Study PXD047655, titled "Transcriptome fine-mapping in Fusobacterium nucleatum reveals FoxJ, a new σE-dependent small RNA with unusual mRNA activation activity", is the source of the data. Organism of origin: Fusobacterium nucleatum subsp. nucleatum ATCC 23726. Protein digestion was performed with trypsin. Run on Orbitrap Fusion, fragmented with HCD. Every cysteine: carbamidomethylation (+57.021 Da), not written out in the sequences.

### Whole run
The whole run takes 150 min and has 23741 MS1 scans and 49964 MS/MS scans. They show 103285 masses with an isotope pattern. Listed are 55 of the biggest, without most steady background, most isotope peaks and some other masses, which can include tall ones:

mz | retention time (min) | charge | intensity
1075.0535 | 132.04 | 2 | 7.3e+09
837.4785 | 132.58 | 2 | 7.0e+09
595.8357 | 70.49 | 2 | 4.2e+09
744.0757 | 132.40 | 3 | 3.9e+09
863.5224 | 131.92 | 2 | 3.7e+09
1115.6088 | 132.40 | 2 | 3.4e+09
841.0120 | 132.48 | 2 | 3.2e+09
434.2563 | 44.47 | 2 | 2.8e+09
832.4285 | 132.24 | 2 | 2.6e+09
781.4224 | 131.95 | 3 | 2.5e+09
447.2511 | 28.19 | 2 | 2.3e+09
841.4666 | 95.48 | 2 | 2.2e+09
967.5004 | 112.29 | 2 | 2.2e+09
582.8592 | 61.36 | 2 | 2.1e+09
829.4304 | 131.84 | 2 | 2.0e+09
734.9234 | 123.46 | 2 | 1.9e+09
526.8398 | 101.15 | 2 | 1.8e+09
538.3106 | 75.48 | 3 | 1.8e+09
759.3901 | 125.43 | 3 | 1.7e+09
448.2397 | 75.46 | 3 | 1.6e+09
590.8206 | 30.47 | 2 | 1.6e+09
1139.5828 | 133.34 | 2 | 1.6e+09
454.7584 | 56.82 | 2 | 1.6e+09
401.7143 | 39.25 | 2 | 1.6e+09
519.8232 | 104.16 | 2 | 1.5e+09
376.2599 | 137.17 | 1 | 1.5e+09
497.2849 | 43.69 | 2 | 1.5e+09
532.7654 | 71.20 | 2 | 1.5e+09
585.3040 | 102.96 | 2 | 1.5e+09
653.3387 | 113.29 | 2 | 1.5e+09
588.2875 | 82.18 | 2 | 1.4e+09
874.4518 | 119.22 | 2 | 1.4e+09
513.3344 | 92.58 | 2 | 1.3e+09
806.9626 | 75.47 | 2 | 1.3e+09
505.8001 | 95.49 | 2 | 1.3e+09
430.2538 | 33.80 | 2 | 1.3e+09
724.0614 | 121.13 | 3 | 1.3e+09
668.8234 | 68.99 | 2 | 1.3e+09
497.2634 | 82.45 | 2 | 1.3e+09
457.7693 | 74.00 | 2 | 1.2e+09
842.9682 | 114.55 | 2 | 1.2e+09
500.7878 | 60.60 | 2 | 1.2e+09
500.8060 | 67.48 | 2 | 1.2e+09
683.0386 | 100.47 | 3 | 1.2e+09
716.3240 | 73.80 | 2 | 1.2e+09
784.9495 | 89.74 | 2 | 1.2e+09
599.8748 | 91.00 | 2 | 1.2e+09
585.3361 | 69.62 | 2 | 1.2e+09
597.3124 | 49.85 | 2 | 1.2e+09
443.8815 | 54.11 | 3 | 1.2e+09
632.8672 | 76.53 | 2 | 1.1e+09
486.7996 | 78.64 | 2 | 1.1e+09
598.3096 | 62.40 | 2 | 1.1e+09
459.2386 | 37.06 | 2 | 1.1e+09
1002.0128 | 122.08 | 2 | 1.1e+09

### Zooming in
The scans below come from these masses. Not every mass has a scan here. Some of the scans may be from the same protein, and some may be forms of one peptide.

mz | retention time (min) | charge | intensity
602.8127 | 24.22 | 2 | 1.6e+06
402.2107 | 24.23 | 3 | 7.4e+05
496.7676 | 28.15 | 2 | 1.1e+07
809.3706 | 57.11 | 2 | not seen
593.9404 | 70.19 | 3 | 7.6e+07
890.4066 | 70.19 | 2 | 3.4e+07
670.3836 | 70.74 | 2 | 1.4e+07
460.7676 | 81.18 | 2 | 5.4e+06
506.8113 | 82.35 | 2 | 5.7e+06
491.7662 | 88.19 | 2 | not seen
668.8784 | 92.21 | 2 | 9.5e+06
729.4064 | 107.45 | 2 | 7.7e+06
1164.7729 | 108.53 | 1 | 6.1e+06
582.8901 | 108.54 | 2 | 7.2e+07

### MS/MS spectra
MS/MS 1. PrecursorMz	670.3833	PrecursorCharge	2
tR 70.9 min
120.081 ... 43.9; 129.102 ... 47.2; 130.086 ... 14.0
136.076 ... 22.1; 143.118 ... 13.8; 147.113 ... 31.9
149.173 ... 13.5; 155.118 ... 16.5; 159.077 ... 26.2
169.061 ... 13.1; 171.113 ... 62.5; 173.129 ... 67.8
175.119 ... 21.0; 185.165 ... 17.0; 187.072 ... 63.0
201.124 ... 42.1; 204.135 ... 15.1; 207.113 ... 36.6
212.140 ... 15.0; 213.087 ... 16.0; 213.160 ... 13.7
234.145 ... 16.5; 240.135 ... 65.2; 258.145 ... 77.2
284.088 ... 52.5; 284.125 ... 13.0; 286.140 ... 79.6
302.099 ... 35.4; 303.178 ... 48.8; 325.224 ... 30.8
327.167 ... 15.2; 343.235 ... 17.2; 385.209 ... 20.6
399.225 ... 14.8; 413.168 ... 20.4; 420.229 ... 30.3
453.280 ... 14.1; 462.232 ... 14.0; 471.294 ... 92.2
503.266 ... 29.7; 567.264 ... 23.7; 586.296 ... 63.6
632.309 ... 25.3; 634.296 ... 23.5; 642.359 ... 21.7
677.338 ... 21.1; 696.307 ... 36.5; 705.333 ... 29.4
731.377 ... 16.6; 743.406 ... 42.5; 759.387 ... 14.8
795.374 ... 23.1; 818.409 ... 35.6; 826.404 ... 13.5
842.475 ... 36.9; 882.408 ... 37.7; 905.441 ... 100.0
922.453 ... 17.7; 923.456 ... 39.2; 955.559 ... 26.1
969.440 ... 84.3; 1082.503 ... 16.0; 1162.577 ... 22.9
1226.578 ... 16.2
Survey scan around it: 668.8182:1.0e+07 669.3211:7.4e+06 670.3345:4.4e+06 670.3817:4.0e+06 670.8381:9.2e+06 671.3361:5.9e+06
Identified fragments: 147.113 y1 +K; 204.135 y2 +G; 471.294 y5 +PGI; 642.359 y7 +GN; 743.406 y8 +T; 842.475 y9 +V; 955.559 y10 +L; 187.072 b2 +GE; 286.140 b3 +V; 385.209 b4 +V; 129.102 y1-H2O; 130.086 y1-NH3; 169.061 b2-H2O; 159.077 a2; 258.145 a3
Best hit: GEVVLVTGNPGIGK - very strong, 99%
Protein: DNA repair protein RadA (radA, D5RC68)
Probably mixed in: IGSISSVEM(ox)CIK (2+), giving 171.113 b2; 420.229 y3; 567.264 y4; 696.307 y5; 795.374 y6; 882.408 y7; 969.440 y8; 1226.578 y11

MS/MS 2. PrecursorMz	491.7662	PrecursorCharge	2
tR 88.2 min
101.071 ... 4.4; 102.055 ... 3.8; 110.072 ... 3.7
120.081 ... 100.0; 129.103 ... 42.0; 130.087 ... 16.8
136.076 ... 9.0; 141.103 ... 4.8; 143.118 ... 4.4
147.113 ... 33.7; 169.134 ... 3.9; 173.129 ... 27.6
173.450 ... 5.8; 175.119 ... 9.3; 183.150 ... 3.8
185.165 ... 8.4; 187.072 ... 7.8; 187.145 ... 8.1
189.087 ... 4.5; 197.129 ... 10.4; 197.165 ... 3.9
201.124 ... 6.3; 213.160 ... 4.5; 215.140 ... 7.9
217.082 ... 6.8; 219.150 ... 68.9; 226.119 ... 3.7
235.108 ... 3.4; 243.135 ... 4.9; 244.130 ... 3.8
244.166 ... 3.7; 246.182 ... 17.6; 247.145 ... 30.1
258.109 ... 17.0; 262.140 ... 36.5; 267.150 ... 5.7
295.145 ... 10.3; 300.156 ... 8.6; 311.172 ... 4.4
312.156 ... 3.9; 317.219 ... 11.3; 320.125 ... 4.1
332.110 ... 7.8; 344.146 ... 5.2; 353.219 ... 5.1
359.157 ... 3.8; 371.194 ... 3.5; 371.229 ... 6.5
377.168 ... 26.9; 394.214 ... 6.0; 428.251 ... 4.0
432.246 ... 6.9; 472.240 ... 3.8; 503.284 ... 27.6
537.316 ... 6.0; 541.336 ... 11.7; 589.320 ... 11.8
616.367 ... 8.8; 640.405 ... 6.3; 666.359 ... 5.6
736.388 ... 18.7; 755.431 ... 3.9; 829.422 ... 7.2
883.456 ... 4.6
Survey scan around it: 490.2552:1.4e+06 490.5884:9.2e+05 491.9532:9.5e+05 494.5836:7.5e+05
Identified fragments: 147.113 y1 +K; 262.140 y2 +D; 377.168 y3 +D; 589.320 y5 +VI; 736.388 y6 +F; 883.456 y7 +F; 247.145 b2 +VF; 394.214 b3 +F; 129.103 y1-H2O; 130.087 y1-NH3; 244.130 y2-H2O; 359.157 y3-H2O; 472.240 y4-H2O; 219.150 a2; 185.165 internal-VI-CO; 213.160 internal-VI; 267.150 internal-FF-CO; 295.145 internal-FF; 344.146 internal-IDD; 120.081 immonium F
Best hit: VFFVIDDK - very strong, 99%
Protein: Uncharacterized protein (HMPREF0397_1222, D5RDD7)

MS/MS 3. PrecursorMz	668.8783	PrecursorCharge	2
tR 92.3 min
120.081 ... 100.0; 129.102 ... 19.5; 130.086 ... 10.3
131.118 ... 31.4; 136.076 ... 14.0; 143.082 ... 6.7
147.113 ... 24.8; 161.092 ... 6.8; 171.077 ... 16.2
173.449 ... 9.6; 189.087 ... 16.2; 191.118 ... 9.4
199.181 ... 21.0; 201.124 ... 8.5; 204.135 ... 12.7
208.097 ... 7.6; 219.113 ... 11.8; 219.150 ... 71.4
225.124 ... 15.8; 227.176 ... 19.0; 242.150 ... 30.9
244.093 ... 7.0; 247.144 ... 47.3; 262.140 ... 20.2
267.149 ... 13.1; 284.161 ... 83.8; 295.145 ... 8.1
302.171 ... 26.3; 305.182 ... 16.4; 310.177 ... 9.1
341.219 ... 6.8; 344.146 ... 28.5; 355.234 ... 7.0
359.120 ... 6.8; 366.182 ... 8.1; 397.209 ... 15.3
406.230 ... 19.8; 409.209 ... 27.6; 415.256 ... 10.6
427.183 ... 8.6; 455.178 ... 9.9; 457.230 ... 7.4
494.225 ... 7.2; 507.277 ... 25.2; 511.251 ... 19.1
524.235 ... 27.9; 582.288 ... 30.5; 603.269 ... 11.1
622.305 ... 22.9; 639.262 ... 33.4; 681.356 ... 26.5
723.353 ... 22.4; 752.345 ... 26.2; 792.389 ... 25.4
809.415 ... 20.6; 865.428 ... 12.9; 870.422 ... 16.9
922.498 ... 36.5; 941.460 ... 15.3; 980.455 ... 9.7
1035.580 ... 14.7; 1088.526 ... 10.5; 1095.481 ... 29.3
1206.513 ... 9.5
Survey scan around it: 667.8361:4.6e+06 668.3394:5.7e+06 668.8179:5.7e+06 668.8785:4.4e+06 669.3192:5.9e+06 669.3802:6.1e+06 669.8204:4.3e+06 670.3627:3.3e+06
Identified fragments: 147.113 y1 +K; 310.177 y2 +Y; 397.209 y3 +S; 511.251 y4 +N; 582.288 y5 +A; 681.356 y6 +V; 809.415 y7 +Q; 922.498 y8 +L; 1035.580 y9 +L; 189.087 b2 +ST; 302.171 b3 +L; 415.256 b4 +L; 129.102 y1-H2O; 130.086 y1-NH3; 494.225 y4-NH3; 792.389 y7-NH3; 171.077 b2-H2O; 284.161 b3-H2O; 161.092 a2; 341.219 internal-LQV; 355.234 internal-LLQ; 136.076 immonium Y
Best hit: STLLLQVANSYK - very strong, 99%
Protein: DNA repair protein RadA (radA, D5RC68)
Probably mixed in: IQDDLLDDFDK (2+), giving 242.150 b2; 262.140 y2; 409.209 y3; 524.235 y4; 639.262 y5; 752.345 y6; 865.428 y7; 980.455 y8; 1095.481 y9

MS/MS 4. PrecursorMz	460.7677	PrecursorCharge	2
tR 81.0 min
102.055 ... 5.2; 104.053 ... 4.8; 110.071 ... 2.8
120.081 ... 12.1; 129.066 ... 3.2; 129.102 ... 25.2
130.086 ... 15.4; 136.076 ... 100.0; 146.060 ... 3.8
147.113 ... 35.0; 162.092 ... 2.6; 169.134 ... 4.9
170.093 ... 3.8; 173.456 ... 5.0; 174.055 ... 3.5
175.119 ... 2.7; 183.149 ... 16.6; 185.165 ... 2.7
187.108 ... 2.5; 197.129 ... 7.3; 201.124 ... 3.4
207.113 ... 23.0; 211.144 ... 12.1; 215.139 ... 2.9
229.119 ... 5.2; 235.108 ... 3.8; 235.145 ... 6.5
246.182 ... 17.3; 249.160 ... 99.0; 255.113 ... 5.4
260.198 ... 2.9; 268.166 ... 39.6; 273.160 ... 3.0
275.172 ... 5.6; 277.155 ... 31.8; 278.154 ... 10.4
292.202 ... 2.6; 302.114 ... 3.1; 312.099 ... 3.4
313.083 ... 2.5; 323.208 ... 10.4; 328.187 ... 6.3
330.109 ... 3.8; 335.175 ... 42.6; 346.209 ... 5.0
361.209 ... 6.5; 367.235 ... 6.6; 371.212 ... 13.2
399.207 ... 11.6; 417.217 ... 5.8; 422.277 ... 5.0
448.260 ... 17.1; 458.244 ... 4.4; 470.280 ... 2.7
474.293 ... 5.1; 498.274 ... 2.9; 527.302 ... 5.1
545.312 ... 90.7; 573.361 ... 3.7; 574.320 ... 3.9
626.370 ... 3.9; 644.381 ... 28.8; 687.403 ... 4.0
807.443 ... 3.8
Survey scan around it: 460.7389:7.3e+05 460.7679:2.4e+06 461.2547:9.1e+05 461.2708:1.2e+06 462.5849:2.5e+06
Identified fragments: 147.113 y1 +K; 278.154 y2 +M; 335.175 y3 +G; 448.260 y4 +L; 545.312 y5 +P; 273.160 y5++; 644.381 y6 +V; 807.443 y7 +Y; 277.155 b2 +LY; 129.102 y1-H2O; 130.086 y1-NH3; 249.160 a2; 169.134 internal-VP-CO; 183.149 internal-PL-CO; 197.129 internal-VP; 211.144 internal-PL; 268.166 internal-PLG; 367.235 internal-VPLG; 399.207 internal-PLGM; 104.053 immonium M; 136.076 immonium Y
Best hit: LYVPLGMK - very strong, 99%
Protein: DNA repair protein RadA (radA, D5RC68)

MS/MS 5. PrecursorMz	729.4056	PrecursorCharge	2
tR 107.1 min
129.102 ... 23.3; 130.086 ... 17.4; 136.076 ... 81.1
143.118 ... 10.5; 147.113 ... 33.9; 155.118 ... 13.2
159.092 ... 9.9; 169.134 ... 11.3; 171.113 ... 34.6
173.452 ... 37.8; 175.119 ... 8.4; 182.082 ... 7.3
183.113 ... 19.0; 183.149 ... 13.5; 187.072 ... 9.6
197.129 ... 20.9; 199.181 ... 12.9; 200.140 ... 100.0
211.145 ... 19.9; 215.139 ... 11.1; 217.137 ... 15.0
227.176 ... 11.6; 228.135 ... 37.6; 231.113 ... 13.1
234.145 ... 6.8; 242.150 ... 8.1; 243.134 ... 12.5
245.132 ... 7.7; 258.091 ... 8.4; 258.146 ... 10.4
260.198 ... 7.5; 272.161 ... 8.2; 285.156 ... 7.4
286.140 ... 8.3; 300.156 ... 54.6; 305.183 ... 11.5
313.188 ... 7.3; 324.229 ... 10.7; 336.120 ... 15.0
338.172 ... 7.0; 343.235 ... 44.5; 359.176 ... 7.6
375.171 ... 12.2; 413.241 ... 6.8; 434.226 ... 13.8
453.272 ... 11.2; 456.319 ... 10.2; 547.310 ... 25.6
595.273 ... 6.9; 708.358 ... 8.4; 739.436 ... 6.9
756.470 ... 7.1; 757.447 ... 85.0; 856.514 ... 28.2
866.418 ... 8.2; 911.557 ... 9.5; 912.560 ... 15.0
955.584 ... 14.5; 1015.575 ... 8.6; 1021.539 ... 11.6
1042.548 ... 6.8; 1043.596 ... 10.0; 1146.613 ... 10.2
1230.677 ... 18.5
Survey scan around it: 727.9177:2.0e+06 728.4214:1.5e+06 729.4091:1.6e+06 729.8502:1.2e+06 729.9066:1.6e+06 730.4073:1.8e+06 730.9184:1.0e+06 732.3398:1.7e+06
Identified fragments: 147.113 y1 +K; 305.183 y3 +GT; 434.226 y4 +E; 547.310 y5 +L; 757.447 y7 +PI; 856.514 y8 +V; 955.584 y9 +V; 1230.677 y12 +GSM; 228.135 b2 +NI; 285.156 b3 +G; 129.102 y1-H2O; 130.086 y1-NH3; 739.436 y7-H2O; 200.140 a2; 258.146 internal-IGS; 324.229 internal-PIL; 375.171 internal-GSMV; 453.272 internal-PILE
Best hit: NIGSMVVPILEGTK - very strong, 99%
Protein: DNA repair protein RadA (radA, D5RC68)
Probably mixed in: IGEIMGVAVEIPVK (2+), giving 171.113 b2; 300.156 b3; 343.235 y3; 413.241 b4; 456.319 y4; 911.557 y9

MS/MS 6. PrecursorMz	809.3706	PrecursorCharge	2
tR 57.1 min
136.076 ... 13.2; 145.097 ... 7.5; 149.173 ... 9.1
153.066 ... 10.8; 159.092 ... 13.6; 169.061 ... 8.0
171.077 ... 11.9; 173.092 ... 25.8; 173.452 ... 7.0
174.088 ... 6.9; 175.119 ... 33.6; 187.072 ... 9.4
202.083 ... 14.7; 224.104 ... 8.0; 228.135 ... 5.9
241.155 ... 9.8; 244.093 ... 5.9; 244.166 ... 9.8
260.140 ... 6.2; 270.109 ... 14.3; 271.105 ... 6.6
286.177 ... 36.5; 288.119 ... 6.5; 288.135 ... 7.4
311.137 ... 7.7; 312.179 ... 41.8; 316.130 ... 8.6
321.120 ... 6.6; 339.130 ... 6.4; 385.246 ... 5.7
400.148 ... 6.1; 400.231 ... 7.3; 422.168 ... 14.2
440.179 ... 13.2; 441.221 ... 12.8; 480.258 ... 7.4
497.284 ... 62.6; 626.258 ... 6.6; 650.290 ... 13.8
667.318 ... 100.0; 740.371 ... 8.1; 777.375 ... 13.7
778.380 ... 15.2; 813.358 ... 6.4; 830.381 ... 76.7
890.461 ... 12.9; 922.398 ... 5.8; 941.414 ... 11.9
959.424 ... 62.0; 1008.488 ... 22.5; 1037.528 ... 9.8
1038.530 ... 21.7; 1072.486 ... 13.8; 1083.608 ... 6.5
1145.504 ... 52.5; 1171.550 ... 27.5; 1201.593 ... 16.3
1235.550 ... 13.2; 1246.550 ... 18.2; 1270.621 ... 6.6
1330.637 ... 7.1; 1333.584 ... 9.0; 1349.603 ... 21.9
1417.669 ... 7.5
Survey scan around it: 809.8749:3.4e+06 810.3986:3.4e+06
Identified fragments: 777.375 y6; 890.461 y7 +L; 1037.528 y8 +F; 202.083 b2 +NS; 271.105 b3-H2O; 400.148 b4-H2O; 174.088 a2; 136.076 immonium Y
Best hit: NSSEYFLSEREEK - strong, 90%
Protein: DNA repair protein RadA (radA, D5RC68)

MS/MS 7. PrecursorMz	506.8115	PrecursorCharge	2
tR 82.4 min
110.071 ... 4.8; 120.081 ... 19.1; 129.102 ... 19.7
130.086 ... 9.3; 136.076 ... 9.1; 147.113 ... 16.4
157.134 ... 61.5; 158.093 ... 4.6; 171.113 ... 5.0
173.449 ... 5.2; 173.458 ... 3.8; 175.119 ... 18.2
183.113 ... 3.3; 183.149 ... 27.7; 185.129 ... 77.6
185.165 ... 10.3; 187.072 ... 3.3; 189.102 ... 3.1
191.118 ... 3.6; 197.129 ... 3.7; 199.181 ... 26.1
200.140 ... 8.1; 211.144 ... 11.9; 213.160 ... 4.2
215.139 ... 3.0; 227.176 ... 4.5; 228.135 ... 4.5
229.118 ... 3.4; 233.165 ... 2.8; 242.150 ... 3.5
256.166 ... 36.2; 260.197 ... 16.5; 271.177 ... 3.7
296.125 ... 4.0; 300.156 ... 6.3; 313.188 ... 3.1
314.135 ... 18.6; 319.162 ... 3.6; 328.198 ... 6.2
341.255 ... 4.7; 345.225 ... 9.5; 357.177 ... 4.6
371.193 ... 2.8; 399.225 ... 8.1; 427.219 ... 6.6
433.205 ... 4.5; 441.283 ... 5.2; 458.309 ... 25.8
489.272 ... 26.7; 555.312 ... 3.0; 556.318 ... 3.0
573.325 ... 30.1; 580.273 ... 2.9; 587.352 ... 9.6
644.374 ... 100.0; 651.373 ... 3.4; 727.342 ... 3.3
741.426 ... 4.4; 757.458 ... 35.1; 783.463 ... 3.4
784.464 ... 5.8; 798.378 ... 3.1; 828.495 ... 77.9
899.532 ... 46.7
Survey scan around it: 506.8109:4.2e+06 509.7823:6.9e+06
Identified fragments: 175.119 y1 +R; 345.225 y3 +GL; 458.309 y4 +L; 587.352 y5 +E; 644.374 y6 +G; 757.458 y7 +I; 828.495 y8 +A; 899.532 y9 +A; 185.129 b2 +IA; 256.166 b3 +A; 555.312 b6 +IGE; 158.093 y1-NH3; 271.177 y2-NH3; 328.198 y3-NH3; 441.283 y4-NH3; 157.134 a2; 171.113 internal-IG; 187.072 internal-GE; 242.150 internal-AIG; 300.156 internal-IGE; 313.188 internal-AAIG; 357.177 internal-GELG; 371.193 internal-AIGE
Best hit: IAAIGELGLR - very strong, 99%
Protein: DNA repair protein RadA (radA, D5RC68)

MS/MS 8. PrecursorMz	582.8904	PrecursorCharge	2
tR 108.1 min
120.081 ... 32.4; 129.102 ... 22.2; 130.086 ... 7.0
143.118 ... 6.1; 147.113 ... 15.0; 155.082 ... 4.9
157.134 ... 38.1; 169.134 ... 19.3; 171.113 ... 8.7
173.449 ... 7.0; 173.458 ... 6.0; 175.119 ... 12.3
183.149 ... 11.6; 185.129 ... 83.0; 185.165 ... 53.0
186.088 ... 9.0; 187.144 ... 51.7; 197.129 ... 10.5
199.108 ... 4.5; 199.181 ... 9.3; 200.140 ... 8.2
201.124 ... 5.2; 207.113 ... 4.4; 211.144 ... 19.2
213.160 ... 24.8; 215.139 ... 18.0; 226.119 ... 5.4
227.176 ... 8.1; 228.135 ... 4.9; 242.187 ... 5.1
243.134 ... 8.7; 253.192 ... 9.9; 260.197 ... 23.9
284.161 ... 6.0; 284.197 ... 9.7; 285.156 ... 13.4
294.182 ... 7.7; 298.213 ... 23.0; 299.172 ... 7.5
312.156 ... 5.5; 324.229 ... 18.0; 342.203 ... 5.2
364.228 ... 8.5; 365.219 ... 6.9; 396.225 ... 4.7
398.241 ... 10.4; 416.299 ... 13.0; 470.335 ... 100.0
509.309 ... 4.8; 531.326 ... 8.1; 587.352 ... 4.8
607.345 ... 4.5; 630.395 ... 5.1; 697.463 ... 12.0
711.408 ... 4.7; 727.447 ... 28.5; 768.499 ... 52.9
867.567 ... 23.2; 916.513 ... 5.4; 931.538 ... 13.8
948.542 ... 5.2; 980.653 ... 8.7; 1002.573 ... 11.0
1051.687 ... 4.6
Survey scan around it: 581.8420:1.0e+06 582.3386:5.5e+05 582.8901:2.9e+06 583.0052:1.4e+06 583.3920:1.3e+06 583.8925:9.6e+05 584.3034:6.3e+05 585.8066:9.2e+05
Identified fragments: 147.113 y1 +K; 260.197 y2 +L; 470.335 y4 +PI; 697.463 y6 +NI; 768.499 y7 +A; 867.567 y8 +V; 980.653 y9 +L; 1051.687 y10 +A; 185.129 b2 +IA; 298.213 b3 +L; 129.102 y1-H2O; 130.086 y1-NH3; 242.187 y2-H2O; 157.134 a2; 284.197 internal-ALV; 285.156 internal-VAN; 299.172 internal-ANI; 324.229 internal-IPI; 396.225 internal-ANIP; 398.241 internal-LVAN
Best hit: IALVANIPILK - very strong, 99%
Protein: Cell division topological specificity factor (minE, Q8RGV0)
Probably mixed in: VITPVSFAGFPVDLKR (3+), giving 175.119 y1; 213.160 b2; 416.299 y3; 531.326 y4; 630.395 y5; 727.447 y6; 931.538 y8; 1002.573 y9

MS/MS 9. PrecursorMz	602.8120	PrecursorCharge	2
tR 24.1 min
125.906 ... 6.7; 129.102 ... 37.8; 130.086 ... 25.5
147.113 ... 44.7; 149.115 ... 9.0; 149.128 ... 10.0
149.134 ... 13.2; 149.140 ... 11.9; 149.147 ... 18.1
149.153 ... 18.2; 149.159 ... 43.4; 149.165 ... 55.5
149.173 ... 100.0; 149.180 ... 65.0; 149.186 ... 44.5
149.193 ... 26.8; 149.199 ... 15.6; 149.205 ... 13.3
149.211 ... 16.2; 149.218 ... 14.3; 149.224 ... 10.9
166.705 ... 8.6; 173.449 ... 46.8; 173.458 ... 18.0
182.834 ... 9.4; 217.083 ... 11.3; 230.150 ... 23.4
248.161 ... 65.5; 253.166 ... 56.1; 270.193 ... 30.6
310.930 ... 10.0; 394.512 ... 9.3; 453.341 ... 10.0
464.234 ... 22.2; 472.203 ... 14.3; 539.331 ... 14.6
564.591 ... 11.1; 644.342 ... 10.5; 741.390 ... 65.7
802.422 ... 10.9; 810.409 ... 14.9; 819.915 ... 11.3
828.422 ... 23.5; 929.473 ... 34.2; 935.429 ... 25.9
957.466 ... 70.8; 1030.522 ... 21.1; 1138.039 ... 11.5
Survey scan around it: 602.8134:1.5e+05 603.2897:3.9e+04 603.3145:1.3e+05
Identified fragments: 147.113 y1 +K; 248.161 y2 +T; 464.234 y4 +SE; 935.429 y9; 270.193 b2 +LR; 539.331 b5 +PTA; 741.390 b7 +SD; 828.422 b8 +S; 957.466 b9 +E; 129.102 y1-H2O; 130.086 y1-NH3; 230.150 y2-H2O; 253.166 b2-NH3; 810.409 b8-H2O; 929.473 a9; 472.203 internal-PTASD
Best hit: LRPTASDSETK - very strong, 99%
Protein: Uncharacterized protein (HMPREF0397_1222, D5RDD7)

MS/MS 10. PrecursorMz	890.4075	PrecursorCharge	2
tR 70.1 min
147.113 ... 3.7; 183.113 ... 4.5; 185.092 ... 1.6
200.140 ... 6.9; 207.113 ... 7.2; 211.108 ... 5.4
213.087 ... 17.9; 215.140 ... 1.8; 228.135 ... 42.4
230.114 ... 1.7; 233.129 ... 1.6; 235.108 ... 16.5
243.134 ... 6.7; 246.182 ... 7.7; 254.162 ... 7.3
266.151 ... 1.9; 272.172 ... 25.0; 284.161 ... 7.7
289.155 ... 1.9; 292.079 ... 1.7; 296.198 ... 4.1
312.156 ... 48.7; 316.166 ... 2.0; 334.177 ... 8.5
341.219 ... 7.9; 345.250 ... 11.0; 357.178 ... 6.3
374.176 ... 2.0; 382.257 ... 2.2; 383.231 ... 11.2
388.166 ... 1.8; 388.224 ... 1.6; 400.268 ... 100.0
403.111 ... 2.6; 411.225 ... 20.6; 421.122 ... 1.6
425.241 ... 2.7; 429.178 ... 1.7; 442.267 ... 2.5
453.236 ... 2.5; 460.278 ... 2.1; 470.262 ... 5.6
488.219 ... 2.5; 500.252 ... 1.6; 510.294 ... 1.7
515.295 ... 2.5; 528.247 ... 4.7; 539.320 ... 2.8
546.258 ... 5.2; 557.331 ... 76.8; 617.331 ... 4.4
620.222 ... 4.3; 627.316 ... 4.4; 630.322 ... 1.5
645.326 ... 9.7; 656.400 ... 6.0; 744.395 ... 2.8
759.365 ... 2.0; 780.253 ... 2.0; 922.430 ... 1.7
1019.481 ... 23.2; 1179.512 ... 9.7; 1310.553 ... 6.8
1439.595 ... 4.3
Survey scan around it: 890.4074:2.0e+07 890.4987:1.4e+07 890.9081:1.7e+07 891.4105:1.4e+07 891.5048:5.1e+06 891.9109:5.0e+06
Identified fragments: 147.113 y1 +K; 400.268 y3 +PR; 515.295 y4 +D; 630.322 y5 +D; 759.365 y6 +E; 922.430 y7 +Y; 1019.481 y8 +P; 1179.512 y9 +C; 1310.553 y10 +M; 1439.595 y11 +E; 228.135 b2 +LN; 341.219 b3 +I; 470.262 b4 +E; 382.257 y3-H2O; 211.108 b2-NH3; 453.236 b4-NH3; 200.140 a2; 442.267 a4; 357.178 internal-NIE; 374.176 internal-IEM; 403.111 internal-EMC-H2O; 421.122 internal-EMC; 488.219 internal-NIEM; 620.222 internal-PYEDD
Best hit: LNIEMCPYEDDPRK - very strong, 99%
Protein: Cell division topological specificity factor (minE, Q8RGV0)

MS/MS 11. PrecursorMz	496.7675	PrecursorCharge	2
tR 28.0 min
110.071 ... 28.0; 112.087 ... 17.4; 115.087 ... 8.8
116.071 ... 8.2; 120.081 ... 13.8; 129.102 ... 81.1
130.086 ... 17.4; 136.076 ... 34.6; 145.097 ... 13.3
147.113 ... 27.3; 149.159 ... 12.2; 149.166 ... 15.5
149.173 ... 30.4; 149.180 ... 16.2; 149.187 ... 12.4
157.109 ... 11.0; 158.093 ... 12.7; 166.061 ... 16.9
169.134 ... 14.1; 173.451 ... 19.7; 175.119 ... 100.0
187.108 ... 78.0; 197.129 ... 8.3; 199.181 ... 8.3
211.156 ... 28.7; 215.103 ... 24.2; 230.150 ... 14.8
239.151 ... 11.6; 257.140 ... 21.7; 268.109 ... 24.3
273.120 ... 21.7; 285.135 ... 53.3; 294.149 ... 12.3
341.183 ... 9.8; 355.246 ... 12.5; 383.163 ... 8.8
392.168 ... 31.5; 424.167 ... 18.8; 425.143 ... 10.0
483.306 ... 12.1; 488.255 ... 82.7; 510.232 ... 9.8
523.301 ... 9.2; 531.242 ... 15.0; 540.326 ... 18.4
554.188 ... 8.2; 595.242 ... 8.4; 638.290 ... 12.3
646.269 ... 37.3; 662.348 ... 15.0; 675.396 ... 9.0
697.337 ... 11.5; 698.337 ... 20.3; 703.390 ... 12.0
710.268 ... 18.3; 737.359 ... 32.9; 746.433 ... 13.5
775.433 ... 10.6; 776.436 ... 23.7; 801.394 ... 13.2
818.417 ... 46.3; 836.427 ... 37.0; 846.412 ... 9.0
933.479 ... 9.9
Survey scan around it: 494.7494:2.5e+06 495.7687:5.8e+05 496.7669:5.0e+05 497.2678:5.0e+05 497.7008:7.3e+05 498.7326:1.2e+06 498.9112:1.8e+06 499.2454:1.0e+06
Identified fragments: 175.119 y1 +R; 510.232 y4 +GYD; 638.290 y5 +Q; 737.359 y6 +V; 836.427 y7 +V; 355.246 b3 +RVV; 483.306 b4 +Q; 540.326 b5 +G; 703.390 b6 +Y; 818.417 b7 +D; 157.109 y1-H2O; 158.093 y1-NH3; 273.120 y2-NH3; 239.151 b2-NH3; 523.301 b5-NH3; 801.394 b7-NH3; 675.396 a6; 488.255 parent-NH3++; 112.087 immonium R-NH3; 136.076 immonium Y
Best hit: RVVQGYDR - very strong, 99%
Protein: DNA repair protein RadA (radA, D5RC68)

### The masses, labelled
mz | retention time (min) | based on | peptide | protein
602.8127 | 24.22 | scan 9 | LRPTASDSETK | Uncharacterized protein (D5RDD7)
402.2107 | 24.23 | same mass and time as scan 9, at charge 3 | LRPTASDSETK | Uncharacterized protein (D5RDD7)
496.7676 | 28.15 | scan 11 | RVVQGYDR | radA
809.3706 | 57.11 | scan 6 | NSSEYFLSEREEK | radA
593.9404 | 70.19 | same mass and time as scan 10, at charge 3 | LNIEMCPYEDDPRK | minE
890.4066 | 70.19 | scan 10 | LNIEMCPYEDDPRK | minE
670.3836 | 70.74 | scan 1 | GEVVLVTGNPGIGK | radA
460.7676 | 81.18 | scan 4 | LYVPLGMK | radA
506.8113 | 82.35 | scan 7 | IAAIGELGLR | radA
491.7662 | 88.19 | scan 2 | VFFVIDDK | Uncharacterized protein (D5RDD7)
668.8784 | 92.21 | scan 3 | STLLLQVANSYK | radA
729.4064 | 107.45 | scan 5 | NIGSMVVPILEGTK | radA
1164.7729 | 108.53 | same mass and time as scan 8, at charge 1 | IALVANIPILK | minE
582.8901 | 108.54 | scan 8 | IALVANIPILK | minE

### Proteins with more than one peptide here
- Scans 1, 3, 4, 5, 6, 7 and 11: 7 peptides of DNA repair protein RadA (radA, D5RC68). These scans cover residues 84-109, 271-297, 317-324, 338-345 and 383-392 of its 452 residues.
- Scans 2 and 9: 2 peptides of Uncharacterized protein (HMPREF0397_1222, D5RDD7). These scans cover residues 11-21 and 157-164 of its 343 residues.
- Scans 8 and 10: 2 peptides of Cell division topological specificity factor (minE, Q8RGV0). These scans cover residues 59-83 of its 99 residues.